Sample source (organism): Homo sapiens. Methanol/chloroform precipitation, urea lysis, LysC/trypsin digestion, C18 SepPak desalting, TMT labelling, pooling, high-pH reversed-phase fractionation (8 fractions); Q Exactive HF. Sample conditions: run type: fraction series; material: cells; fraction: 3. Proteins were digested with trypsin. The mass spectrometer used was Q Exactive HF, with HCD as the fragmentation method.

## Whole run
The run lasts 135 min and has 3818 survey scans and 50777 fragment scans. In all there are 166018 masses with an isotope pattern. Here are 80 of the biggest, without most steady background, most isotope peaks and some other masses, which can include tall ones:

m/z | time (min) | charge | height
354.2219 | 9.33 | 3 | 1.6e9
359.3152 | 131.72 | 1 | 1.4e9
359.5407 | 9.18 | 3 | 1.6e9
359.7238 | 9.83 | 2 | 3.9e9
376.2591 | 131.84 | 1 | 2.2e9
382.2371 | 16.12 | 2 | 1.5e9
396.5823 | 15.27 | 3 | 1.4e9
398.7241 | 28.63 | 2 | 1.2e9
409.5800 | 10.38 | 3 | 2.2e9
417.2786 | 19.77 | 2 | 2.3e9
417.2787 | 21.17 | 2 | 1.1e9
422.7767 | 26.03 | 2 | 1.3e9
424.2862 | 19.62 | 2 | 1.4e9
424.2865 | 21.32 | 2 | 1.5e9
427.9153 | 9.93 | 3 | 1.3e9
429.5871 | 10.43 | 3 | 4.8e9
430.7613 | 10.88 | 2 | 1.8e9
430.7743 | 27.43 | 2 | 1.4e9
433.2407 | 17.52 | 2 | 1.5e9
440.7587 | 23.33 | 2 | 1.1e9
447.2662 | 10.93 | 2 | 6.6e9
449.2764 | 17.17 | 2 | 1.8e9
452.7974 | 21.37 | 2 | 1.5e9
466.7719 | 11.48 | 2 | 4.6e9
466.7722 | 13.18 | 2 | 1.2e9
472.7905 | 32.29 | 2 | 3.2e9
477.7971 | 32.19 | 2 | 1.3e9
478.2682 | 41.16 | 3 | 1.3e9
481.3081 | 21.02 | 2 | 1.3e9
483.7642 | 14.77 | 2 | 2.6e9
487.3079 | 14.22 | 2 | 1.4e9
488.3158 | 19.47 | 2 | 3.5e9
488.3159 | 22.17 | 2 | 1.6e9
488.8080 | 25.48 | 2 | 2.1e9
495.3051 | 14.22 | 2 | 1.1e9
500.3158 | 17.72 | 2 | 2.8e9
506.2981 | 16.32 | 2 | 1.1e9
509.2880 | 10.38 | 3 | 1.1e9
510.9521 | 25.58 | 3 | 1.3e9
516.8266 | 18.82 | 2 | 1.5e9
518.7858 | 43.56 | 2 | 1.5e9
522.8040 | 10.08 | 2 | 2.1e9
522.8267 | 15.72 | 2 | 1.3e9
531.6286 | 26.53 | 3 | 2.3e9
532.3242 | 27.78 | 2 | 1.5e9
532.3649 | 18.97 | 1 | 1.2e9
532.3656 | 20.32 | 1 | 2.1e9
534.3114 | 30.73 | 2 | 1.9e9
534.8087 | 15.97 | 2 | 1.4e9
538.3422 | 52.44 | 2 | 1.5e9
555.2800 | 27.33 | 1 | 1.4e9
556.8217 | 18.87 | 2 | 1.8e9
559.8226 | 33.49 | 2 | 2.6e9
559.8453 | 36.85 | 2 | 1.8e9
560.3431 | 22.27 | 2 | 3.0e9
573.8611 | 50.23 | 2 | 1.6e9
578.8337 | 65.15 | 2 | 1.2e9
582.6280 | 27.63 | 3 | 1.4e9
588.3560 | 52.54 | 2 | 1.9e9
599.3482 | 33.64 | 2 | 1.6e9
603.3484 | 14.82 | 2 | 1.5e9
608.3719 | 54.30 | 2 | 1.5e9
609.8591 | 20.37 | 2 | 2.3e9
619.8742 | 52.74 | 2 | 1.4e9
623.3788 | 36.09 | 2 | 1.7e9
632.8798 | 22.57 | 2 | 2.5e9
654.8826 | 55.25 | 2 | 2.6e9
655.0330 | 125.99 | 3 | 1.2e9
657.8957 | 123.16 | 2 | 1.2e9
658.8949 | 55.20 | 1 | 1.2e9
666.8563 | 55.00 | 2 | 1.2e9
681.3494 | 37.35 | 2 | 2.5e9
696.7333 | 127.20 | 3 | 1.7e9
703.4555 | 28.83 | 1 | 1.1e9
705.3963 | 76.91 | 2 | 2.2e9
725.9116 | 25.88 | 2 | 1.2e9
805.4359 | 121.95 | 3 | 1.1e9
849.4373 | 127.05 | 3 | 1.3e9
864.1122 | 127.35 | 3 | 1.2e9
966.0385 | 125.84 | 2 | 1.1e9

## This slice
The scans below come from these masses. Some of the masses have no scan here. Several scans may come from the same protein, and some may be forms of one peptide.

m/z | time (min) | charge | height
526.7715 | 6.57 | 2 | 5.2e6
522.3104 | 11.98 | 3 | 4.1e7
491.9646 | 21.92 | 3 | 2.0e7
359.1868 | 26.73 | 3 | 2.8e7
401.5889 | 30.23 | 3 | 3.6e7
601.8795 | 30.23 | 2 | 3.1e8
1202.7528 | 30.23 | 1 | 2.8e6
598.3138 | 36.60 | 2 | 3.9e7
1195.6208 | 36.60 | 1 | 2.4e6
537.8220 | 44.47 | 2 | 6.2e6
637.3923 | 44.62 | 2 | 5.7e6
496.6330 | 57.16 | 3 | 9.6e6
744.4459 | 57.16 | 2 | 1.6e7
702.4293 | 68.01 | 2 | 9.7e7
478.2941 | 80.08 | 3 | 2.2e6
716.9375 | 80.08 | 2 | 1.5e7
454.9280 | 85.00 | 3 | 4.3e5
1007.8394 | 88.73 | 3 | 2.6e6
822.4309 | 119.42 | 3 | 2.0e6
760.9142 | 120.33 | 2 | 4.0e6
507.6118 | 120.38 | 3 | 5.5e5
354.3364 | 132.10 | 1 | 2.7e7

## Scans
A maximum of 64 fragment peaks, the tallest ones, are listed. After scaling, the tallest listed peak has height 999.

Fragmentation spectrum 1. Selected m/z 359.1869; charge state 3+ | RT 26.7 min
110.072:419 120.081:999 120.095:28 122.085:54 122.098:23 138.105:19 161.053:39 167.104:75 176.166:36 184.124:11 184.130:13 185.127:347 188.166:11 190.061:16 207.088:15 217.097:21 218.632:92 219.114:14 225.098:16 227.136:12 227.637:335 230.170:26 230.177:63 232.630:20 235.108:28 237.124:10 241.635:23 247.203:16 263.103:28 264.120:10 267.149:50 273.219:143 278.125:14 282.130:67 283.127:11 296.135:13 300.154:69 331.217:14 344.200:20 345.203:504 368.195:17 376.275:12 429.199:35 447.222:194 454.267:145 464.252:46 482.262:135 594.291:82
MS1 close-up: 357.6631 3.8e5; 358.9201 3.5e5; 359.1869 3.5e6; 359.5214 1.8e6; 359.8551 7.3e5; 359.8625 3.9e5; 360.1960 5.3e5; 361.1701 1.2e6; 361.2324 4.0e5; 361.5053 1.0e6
Rank 1: not identified

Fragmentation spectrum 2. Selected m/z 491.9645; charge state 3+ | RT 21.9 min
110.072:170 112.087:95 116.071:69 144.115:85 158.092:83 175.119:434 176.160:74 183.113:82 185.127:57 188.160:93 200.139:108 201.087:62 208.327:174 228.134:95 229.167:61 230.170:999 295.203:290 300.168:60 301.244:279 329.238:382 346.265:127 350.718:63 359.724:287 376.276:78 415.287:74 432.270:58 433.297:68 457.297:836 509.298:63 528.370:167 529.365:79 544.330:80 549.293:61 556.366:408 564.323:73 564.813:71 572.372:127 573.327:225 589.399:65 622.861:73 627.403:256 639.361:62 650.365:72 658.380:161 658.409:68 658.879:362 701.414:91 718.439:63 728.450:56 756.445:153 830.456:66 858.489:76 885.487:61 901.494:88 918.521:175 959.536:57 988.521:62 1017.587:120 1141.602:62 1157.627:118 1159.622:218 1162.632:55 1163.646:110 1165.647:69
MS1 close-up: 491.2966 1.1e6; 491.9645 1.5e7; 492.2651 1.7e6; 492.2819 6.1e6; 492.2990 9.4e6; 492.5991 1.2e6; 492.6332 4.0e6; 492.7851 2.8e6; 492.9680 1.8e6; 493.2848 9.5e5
Rank 1: (+229.16)-VQVAEEGK(+229.16)R
Confidence: firm, 99%
Protein: Hexokinase HKDC1 (HKDC1, Q2TB90)
Identified fragments: imm(R-NH3) 112.09, y1-NH3 158.09, y1 175.12, int(QV-CO) 200.14, int(AE) 201.09, int(QV) 228.13, whole tag 230.17, y3 2+ 295.20, a1 301.24, b1 329.24, y4-H2O 2+ 350.72, y4 2+ 359.72, int(GK(+229.16)) 415.29, b2 457.30, y7 2+ 509.30, a3 528.37, int(EGK(+229.16)) 544.33, b3 556.37, y8-H2O 2+ 564.32, y8-NH3 2+ 564.81, y3-NH3 572.37, y8 2+ 573.33, y3 589.40, b4 627.40, y4-NH3 701.41, y4 718.44, a5 728.45, b5 756.45, y5-NH3 830.46, b6 885.49, y6-NH3 901.49, y6 918.52, y7 1017.59

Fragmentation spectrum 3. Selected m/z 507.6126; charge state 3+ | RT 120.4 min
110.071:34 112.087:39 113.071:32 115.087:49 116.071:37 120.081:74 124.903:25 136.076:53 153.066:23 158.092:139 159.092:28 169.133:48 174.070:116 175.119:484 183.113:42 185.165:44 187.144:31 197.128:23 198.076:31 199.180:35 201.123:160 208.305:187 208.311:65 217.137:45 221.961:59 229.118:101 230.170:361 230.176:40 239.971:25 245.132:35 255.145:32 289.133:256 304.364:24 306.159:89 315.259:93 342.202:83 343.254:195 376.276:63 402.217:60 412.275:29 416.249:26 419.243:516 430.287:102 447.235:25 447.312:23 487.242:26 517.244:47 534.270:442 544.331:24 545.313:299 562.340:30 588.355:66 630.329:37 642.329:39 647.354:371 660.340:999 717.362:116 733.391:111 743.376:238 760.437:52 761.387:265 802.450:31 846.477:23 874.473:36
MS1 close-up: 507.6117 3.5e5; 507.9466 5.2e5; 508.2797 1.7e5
Rank 1: (+229.16)-LSDDTLLDIMR
Confidence: firm, 99%
Protein: Hexokinase HKDC1 (HKDC1, Q2TB90)
Identified fragments: imm(R-NH3) 112.09, y1-NH3 158.09, y1 175.12, int(LD-CO) 201.12, int(IM-CO) 217.14, int(LD) 229.12, whole tag 230.17, int(IM) 245.13, y2-NH3 289.13, y2 306.16, a1 315.26, int(LLD) 342.20, b1 343.25, y3-NH3 402.22, b2-H2O 412.28, y3 419.24, b2 430.29, y4-NH3 517.24, y4 534.27, b3 545.31, y5-NH3 630.33, b4-H2O 642.33, y5 647.35, b4 660.34, a5 733.39, b5-H2O 743.38, y6 760.44, b5 761.39, a6 846.48, b6 874.47

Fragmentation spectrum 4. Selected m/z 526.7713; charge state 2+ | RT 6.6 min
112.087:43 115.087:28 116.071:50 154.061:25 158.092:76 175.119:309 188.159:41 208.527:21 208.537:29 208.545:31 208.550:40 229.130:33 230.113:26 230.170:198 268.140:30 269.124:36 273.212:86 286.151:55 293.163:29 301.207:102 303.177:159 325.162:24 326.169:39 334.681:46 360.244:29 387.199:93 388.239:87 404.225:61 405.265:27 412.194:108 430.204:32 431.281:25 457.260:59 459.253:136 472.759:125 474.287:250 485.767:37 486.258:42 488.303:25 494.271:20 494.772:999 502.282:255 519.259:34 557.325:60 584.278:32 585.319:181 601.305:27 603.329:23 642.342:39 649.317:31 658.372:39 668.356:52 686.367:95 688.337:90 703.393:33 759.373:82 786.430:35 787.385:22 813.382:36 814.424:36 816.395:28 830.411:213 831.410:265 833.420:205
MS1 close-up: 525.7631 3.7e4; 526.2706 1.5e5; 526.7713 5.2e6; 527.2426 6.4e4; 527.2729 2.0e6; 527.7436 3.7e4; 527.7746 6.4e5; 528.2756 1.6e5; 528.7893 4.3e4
Rank 1: (+229.16)-ASNM(+15.99)TQR
Confidence: firm, 99%
Protein: Lipopolysaccharide-responsive and beige-like anchor protein (LRBA, P50851)
Identified fragments: imm(R-NH3) 112.09, y1-NH3 158.09, y1 175.12, whole tag 230.17, a1 273.21, y2-NH3 286.15, b1 301.21, y2 303.18, a2 360.24, y3-NH3 387.20, b2 388.24, y3 404.23, a3 474.29, parent-CH4SO 2+ 494.77, b3 502.28, b4-CH4SO 585.32, y5-CH4SO 601.31, b4 649.32, b5-CH4SO 686.37, y6-CH4SO 688.34, b6-CH4SO 814.42

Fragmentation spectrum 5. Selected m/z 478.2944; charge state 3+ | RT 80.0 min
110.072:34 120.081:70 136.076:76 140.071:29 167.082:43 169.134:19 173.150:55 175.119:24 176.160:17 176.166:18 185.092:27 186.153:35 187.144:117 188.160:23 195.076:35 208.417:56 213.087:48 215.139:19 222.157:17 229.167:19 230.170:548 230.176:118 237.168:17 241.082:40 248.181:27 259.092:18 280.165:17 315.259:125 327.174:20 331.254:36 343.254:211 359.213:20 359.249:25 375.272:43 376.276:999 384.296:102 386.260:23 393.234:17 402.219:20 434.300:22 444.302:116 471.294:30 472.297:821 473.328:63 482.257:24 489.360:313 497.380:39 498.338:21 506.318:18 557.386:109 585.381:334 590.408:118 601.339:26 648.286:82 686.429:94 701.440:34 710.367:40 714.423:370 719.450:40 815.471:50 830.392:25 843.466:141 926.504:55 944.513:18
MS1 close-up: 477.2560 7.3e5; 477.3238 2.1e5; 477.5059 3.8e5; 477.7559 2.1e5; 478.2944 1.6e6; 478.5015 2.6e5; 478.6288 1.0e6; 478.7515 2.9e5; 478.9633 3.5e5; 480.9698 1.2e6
Rank 1: (+229.16)-IELEETIK(+229.16)
Confidence: firm, 99%
Protein: NADH dehydrogenase [ubiquinone] 1 alpha subcomplex subunit 6 (NDUFA6, P56556)
Identified fragments: int(TI-CO) 187.14, int(TI) 215.14, whole tag 230.17, int(EE-H2O) 241.08, int(EE) 259.09, a1 315.26, b1 343.25, y1-NH3 359.25, y1 376.28, a2 444.30, b2 472.30, y2 489.36, a3 557.39, b3 585.38, y3 590.41, a4 686.43, y4-H2O 701.44, b4 714.42, y4 719.45, a5 815.47, b5 843.47, b6-H2O 926.50, b6 944.51

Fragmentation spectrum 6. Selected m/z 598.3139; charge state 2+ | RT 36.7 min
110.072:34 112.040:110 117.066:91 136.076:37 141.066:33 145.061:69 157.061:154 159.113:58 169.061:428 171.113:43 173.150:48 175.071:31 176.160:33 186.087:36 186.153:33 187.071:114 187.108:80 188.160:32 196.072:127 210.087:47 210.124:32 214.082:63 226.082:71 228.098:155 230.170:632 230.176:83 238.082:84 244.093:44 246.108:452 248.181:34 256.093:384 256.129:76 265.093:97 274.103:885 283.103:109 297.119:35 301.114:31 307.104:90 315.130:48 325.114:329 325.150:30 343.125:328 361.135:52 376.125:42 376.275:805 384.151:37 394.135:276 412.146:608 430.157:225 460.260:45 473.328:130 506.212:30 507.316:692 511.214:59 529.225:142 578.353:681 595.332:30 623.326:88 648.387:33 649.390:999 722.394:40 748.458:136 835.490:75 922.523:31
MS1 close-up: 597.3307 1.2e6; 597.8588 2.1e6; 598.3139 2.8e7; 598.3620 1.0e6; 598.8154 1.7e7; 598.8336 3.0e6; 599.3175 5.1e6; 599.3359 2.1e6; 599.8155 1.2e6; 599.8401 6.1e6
Rank 1: (+42.01)-SGSSSVAAMK(+229.16)
Confidence: firm, 99%
Protein: Guanine nucleotide-binding protein G(I)/G(S)/G(O) subunit gamma-5 (GNG5, P63218)
Identified fragments: int(GS-CO) 117.07, int(GS) 145.06, int(SS-H2O) 157.06, int(SV-CO) 159.11, b2-H2O 169.06, int(VA) 171.11, int(SS) 175.07, b2 187.07, int(SV) 187.11, whole tag 230.17, a3 246.11, b3-H2O 256.09, b3 274.10, b4-H2O 343.13, b4 361.14, y1 376.28, b5-H2O 430.16, y2 507.32, b6-H2O 529.23, y3 578.35, y4 649.39, y5 748.46, y6 835.49, y7 922.52

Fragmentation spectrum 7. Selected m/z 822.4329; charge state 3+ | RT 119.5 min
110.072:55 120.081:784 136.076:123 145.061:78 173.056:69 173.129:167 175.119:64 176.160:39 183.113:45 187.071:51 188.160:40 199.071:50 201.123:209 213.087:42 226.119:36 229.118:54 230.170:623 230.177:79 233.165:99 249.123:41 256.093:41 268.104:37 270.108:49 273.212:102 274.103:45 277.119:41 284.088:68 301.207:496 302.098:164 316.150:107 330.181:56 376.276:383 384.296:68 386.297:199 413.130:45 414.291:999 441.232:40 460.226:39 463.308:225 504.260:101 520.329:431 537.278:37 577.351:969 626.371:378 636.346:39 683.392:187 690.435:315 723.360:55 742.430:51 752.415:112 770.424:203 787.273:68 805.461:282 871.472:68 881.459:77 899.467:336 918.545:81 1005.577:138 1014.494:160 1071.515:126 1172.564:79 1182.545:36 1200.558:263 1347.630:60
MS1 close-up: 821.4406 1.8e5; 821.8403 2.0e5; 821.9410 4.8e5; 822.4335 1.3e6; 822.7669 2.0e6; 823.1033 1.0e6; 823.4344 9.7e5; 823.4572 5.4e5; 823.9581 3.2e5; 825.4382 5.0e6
Rank 1: (+229.16)-AIPDGSEN(+0.98)GEFLSLDLGGSK(+229.16)
Confidence: firm, 99%
Protein: Hexokinase HKDC1 (HKDC1, Q2TB90)
Identified fragments: imm(F) 120.08, int(GS) 145.06, int(DG) 173.06, int(LS-CO) 173.13, int(LS-H2O) 183.11, int(GE) 187.07, int(LS) 201.12, int(PD) 213.09, int(LD) 229.12, whole tag 230.17, int(EF-CO) 249.12, int(GSE-H2O) 256.09, int(PDG) 270.11, a1 273.21, int(GSE) 274.10, int(EF) 277.12, int(EN(+0.98)G-H2O) 284.09, b1 301.21, int(EN(+0.98)G) 302.10, int(SLD) 316.15, y1 376.28, a2 386.30, b2 414.29, y2 463.31, y3 520.33, y4 577.35, b4 626.37, b5 683.39, y5 690.44, a6 742.43, b6-H2O 752.42, b6 770.42, y6 805.46, a7 871.47, b7-H2O 881.46, b7 899.47, y7 918.55, y8 1005.58, b8 1014.49, b9 1071.52, a10 1172.56, b10-H2O 1182.55, b10 1200.56, b11 1347.63

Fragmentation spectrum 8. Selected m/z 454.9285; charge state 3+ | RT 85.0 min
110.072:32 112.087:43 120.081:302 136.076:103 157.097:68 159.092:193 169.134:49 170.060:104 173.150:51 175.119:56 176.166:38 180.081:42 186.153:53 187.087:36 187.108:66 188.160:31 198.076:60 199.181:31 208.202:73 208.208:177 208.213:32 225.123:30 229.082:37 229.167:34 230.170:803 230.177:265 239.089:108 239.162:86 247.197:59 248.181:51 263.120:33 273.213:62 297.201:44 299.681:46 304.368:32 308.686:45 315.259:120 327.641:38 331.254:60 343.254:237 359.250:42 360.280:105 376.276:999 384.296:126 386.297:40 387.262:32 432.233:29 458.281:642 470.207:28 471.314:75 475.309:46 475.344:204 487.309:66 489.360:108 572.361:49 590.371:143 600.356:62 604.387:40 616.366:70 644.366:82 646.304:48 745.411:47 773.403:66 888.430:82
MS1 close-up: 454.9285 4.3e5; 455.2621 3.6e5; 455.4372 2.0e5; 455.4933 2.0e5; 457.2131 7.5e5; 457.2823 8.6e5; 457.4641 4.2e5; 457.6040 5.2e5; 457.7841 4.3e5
Rank 1: (+229.16)-LDWEDVK(+229.16)
Confidence: firm, 99%
Protein: Small ribosomal subunit protein uS5m (MRPS5, P82675)
Identified fragments: imm(W) 159.09, whole tag 230.17, a1 315.26, b1 343.25, y1-NH3 359.25, y1 376.28, b2 458.28, y2 475.34, y3-H2O 572.36, y3 590.37, a3 616.37, b3 644.37, a4 745.41, b4 773.40, b5 888.43

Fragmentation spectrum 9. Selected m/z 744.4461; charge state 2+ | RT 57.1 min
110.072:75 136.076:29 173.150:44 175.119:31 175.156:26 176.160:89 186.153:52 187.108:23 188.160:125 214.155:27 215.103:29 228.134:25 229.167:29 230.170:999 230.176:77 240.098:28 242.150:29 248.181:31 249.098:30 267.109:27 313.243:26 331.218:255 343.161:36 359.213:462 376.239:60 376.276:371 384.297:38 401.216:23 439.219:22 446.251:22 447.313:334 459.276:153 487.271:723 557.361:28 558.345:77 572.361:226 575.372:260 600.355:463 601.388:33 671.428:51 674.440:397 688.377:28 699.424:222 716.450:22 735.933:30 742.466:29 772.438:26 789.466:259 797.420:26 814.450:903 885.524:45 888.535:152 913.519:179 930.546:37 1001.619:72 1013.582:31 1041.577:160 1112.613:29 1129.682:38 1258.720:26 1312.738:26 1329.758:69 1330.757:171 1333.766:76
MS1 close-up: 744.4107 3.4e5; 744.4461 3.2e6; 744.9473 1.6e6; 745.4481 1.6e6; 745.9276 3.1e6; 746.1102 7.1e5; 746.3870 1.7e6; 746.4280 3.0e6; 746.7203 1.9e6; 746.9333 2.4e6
Rank 1: (+229.16)-EQLVDVQAK(+229.16)
Confidence: firm, 99%
Protein: Hexokinase HKDC1 (HKDC1, Q2TB90)
Identified fragments: int(VD-CO) 187.11, int(QL-CO) 214.16, int(VD) 215.10, int(VQ) 228.13, whole tag 230.17, int(QL) 242.15, a1 331.22, int(DVQ) 343.16, b1 359.21, y1 376.28, y2 447.31, a2 459.28, b2 487.27, y3-H2O 557.36, y3-NH3 558.35, a3 572.36, y3 575.37, b3 600.36, a4 671.43, y4 674.44, b4 699.42, parent-NH3 2+ 735.93, y5-NH3 772.44, y5 789.47, b5-NH3 797.42, b5 814.45, a6 885.52, y6 888.54, b6 913.52, y7 1001.62, a7 1013.58, b7 1041.58, b8 1112.61, y8 1129.68

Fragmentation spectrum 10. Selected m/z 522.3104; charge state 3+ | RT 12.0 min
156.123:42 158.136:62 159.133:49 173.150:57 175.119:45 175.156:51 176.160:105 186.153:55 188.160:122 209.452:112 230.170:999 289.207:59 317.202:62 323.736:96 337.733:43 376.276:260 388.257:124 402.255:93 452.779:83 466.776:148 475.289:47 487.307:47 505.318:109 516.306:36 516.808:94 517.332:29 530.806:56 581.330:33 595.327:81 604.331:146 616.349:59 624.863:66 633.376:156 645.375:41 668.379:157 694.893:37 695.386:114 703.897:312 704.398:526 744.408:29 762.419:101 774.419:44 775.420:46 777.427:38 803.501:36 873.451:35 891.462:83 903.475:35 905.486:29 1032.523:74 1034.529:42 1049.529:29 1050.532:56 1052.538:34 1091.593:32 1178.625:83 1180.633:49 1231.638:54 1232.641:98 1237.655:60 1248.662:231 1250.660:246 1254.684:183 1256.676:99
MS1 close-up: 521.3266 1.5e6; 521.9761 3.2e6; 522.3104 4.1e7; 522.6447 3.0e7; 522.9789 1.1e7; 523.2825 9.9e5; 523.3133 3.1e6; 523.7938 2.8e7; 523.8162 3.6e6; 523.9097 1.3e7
Rank 1: (+229.16)-SK(+229.16)EEQEK(+229.16)
Confidence: firm, 99%
Protein: Small ribosomal subunit protein uS5m (MRPS5, P82675)
Identified fragments: whole tag 230.17, a1 289.21, b1 317.20, b2 2+ 337.73, y1 376.28, b3 2+ 402.26, b4 2+ 466.78, y2-H2O 487.31, y2 505.32, parent-H2O 3+ 516.31, b5 2+ 530.81, b6 2+ 595.33, y3-NH3 616.35, y6 2+ 624.86, y3 633.38, y4-H2O 744.41, y4 762.42, b3 803.50, y5-H2O 873.45, y5 891.46

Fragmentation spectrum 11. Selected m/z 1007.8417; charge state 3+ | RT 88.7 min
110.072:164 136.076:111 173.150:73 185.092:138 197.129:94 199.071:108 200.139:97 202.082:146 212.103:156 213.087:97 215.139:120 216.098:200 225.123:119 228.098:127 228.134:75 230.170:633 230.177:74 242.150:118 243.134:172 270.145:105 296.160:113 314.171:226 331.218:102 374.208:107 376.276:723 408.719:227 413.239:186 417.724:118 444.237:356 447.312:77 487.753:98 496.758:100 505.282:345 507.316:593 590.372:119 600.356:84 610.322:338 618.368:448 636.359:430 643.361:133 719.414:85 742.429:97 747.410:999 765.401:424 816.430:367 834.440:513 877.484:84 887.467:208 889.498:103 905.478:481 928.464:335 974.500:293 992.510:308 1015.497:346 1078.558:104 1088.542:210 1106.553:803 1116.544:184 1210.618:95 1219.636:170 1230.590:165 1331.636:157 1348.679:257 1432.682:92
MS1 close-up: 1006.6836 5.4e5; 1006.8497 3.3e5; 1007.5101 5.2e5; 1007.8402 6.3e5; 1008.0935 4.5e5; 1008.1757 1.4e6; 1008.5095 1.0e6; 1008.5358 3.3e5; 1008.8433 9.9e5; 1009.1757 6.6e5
Rank 1: (+229.16)-TSSLESASNIELQTTNTSYEEMK(+229.16)
Confidence: firm, 99%
Protein: Lipopolysaccharide-responsive and beige-like anchor protein (LRBA, P50851)
Identified fragments: imm(Y) 136.08, int(NI-CO) 200.14, int(SN) 202.08, int(LE-CO) 215.14, int(TN) 216.10, int(LE-H2O) 225.12, int(NI) 228.13, whole tag 230.17, int(LQ) 242.15, int(LE) 243.13, b1 331.22, y1 376.28, b3 505.28, y2 507.32, a4 590.37, b4-H2O 600.36, b4 618.37, y3 636.36, a5 719.41, b5 747.41, y4 765.40, b6-H2O 816.43, b6 834.44, a7 877.48, b7-H2O 887.47, b7 905.48, y5 928.46, b8-H2O 974.50, b8 992.51, y6 1015.50, a9 1078.56, b9-H2O 1088.54, b9 1106.55, y7 1116.54, b10 1219.64, y8 1230.59, y9 1331.64, b11 1348.68, y10 1432.68

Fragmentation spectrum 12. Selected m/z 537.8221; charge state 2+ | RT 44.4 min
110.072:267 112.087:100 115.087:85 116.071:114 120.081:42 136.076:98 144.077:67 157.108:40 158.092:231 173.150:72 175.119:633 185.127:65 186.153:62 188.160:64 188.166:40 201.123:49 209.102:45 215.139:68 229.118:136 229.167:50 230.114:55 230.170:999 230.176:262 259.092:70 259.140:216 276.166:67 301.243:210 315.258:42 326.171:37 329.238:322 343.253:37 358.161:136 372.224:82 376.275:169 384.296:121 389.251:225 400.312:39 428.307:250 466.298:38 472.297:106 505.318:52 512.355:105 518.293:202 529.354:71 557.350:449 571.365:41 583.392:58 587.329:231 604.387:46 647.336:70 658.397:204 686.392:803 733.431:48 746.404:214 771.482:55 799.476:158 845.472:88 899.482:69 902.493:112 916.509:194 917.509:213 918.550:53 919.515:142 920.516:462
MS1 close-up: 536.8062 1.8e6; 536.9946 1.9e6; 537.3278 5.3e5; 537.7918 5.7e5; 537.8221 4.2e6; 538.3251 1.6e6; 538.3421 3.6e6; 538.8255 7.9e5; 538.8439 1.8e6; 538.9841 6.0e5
Rank 1: (+229.16)-VVEELTR
Confidence: firm, 99%
Protein: DNA damage-binding protein 1 (DDB1, Q16531) (or a close relative)
Identified fragments: imm(R-NH3) 112.09, y1-H2O 157.11, y1-NH3 158.09, y1 175.12, int(VE-CO) 201.12, int(LT) 215.14, int(VE) 229.12, whole tag 230.17, int(EE) 259.09, y2-NH3 259.14, y2 276.17, a1 301.24, b1 329.24, int(VEE) 358.16, y3-NH3 372.22, y3 389.25, a2 400.31, b2 428.31, y4 518.29, a3 529.35, b3 557.35, y5 647.34, a4 658.40, b4 686.39, y6 746.40, a5 771.48, b5 799.48

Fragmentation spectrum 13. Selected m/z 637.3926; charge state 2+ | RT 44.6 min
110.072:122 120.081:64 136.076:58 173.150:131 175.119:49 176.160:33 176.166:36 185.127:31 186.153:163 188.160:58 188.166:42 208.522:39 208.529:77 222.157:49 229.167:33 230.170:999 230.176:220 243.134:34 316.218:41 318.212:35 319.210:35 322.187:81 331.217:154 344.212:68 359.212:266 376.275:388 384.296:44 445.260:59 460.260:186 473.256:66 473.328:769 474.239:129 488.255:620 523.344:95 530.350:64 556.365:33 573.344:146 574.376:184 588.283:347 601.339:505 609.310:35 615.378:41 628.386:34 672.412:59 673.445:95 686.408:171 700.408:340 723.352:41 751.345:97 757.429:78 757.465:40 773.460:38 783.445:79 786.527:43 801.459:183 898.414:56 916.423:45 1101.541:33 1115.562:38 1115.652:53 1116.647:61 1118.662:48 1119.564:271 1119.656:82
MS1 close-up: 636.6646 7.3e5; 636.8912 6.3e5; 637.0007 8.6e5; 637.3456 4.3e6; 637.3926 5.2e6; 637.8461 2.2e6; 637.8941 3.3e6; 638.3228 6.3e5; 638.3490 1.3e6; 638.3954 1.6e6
Rank 1: (+229.16)-EEIVTPK(+229.16)
Confidence: firm, 99%
Protein: Cyclin-dependent kinase 12 (CDK12, Q9NYV4)
Identified fragments: whole tag 230.17, int(EI) 243.13, a1 331.22, b1 359.21, y1 376.28, a2 460.26, y2 473.33, b2 488.26, y3-H2O 556.37, a3 573.34, y3 574.38, b3 601.34, parent-H2O 2+ 628.39, a4 672.41, y4 673.45, b4 700.41, a5 773.46, b5-H2O 783.45, y5 786.53, b5 801.46

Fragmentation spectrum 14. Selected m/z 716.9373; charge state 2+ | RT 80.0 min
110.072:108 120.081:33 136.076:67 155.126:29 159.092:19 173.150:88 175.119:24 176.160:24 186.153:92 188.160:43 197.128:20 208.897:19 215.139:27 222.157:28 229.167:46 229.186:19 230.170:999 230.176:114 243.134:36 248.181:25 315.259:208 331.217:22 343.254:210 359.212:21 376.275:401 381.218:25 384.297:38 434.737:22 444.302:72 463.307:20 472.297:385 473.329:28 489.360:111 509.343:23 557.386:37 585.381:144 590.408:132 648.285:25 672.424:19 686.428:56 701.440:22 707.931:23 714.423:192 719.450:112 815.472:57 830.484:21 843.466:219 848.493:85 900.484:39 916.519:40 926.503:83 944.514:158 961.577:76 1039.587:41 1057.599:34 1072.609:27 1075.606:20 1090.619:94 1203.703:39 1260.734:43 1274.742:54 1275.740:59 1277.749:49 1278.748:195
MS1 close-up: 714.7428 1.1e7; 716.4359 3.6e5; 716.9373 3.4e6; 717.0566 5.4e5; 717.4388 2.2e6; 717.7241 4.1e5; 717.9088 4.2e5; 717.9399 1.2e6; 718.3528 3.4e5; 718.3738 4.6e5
Same neutral mass as scan 5, at another charge and at about the same time. Recurring here: that scan's b3, b4, b5, b6, y1, y2, y3 and y4.
Rank 1: (+229.16)-IELEETIK(+229.16)
Confidence: firm, 99%
Protein: NADH dehydrogenase [ubiquinone] 1 alpha subcomplex subunit 6 (NDUFA6, P56556)
Identified fragments: int(TI-H2O) 197.13, int(TI) 215.14, whole tag 230.17, int(EL) 243.13, a1 315.26, b1 343.25, y1 376.28, a2 444.30, b2 472.30, y2 489.36, a3 557.39, b3 585.38, y3 590.41, a4 686.43, y4-H2O 701.44, parent-H2O 2+ 707.93, b4 714.42, y4 719.45, a5 815.47, y5-H2O 830.48, b5 843.47, y5 848.49, a6 916.52, b6-H2O 926.50, b6 944.51, y6 961.58, b7-H2O 1039.59, b7 1057.60, y7-H2O 1072.61, y7 1090.62

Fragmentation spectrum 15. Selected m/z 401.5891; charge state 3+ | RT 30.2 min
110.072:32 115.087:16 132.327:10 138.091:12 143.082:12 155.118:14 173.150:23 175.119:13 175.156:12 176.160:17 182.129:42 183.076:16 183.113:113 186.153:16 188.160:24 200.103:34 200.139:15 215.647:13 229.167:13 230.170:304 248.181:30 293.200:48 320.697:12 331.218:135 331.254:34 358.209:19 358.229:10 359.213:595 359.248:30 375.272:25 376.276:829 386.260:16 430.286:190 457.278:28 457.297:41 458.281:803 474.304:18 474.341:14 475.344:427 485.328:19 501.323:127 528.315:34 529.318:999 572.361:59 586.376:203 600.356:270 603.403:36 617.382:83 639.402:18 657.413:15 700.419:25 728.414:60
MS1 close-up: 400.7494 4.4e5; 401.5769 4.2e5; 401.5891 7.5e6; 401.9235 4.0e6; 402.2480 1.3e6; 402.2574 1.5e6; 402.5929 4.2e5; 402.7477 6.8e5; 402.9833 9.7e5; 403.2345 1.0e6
Rank 1: (+229.16)-EVAAQVK(+229.16)
Confidence: firm, 99%
Protein: Parkinson disease protein 7 (PARK7, Q99497)
Identified fragments: int(AA-CO) 115.09, int(AA) 143.08, int(AQ) 200.10, whole tag 230.17, a1 331.22, b1 359.21, y1-NH3 359.25, y1 376.28, a2 430.29, b2 458.28, y2 475.34, a3 501.32, b3 529.32, a4 572.36, y3-NH3 586.38, b4 600.36, y3 603.40, y4-NH3 657.41, a5 700.42, b5 728.41

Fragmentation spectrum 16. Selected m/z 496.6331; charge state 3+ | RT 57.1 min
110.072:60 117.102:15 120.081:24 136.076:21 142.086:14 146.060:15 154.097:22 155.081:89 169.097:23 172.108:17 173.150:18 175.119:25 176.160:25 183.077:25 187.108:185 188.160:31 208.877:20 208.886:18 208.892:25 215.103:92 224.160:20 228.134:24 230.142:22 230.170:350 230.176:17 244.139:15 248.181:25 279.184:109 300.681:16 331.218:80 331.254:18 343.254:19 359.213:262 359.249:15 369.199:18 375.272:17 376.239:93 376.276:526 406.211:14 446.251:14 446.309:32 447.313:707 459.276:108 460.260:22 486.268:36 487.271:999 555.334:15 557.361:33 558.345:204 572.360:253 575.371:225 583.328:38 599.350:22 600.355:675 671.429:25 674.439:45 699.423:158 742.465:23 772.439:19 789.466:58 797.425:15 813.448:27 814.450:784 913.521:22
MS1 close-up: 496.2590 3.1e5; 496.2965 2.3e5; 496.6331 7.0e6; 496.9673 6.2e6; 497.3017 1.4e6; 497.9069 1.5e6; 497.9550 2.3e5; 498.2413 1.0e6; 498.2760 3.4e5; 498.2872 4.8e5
The same neutral mass as scan 9, in a different charge state and at about the same time. Recurring here: scan 9's b4, b5, b6, y1, y2, y3, y4 and y5.
Rank 1: (+229.16)-EQLVDVQAK(+229.16)
Confidence: firm, 99%
Protein: Hexokinase HKDC1 (HKDC1, Q2TB90)
Identified fragments: int(VD-CO) 187.11, int(VD) 215.10, y2 2+ 224.16, int(VQ) 228.13, whole tag 230.17, a1 331.22, b1 359.21, y1-NH3 359.25, y1 376.28, y2 447.31, a2 459.28, b2 487.27, y3-H2O 557.36, y3-NH3 558.35, a3 572.36, y3 575.37, b3-NH3 583.33, b3 600.36, a4 671.43, y4 674.44, b4 699.42, y5-NH3 772.44, y5 789.47, b5-NH3 797.43, b5 814.45, b6 913.52

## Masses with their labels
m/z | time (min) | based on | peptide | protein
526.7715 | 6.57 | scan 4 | (+229.16)-ASNM(+15.99)TQR | LRBA
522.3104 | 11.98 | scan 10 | (+229.16)-SK(+229.16)EEQEK(+229.16) | MRPS5
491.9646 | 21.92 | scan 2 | (+229.16)-VQVAEEGK(+229.16)R | HKDC1
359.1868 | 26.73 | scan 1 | unlabelled | -
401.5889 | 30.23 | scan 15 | (+229.16)-EVAAQVK(+229.16) | PARK7
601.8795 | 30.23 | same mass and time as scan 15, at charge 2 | (+229.16)-EVAAQVK(+229.16) | PARK7
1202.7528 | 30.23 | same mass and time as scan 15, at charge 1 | (+229.16)-EVAAQVK(+229.16) | PARK7
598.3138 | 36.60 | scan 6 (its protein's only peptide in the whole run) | (+42.01)-SGSSSVAAMK(+229.16) | GNG5 (rests on one peptide)
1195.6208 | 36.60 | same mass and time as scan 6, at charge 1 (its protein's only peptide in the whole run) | (+42.01)-SGSSSVAAMK(+229.16) | GNG5 (rests on one peptide)
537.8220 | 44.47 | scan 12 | (+229.16)-VVEELTR | DDB1 (or a close relative)
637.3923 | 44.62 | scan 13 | (+229.16)-EEIVTPK(+229.16) | CDK12
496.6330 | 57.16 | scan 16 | (+229.16)-EQLVDVQAK(+229.16) | HKDC1
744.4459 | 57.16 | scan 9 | (+229.16)-EQLVDVQAK(+229.16) | HKDC1
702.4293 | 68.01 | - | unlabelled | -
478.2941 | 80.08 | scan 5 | (+229.16)-IELEETIK(+229.16) | NDUFA6
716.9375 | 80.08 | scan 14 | (+229.16)-IELEETIK(+229.16) | NDUFA6
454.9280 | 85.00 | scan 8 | (+229.16)-LDWEDVK(+229.16) | MRPS5
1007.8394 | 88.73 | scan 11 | (+229.16)-TSSLESASNIELQTTNTSYEEMK(+229.16) | LRBA
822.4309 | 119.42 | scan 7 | (+229.16)-AIPDGSEN(+0.98)GEFLSLDLGGSK(+229.16) | HKDC1
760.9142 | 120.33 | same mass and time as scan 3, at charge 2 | (+229.16)-LSDDTLLDIMR | HKDC1
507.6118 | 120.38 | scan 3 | (+229.16)-LSDDTLLDIMR | HKDC1
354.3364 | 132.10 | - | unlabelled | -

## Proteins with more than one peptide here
- Scans 2, 3, 7, 9 and 16: 4 peptides of Hexokinase HKDC1 (HKDC1, Q2TB90). These scans cover residues 31-41, 70-89, 95-103 and 482-490 of its 917 residues.
- Scans 4 and 11: 2 peptides of Lipopolysaccharide-responsive and beige-like anchor protein (LRBA, P50851). These scans cover residues 998-1020 and 2208-2214 of its 2863 residues.
- Scans 8 and 10: 2 peptides of Small ribosomal subunit protein uS5m (MRPS5, P82675). These scans cover residues 161-167 and 406-412 of its 430 residues.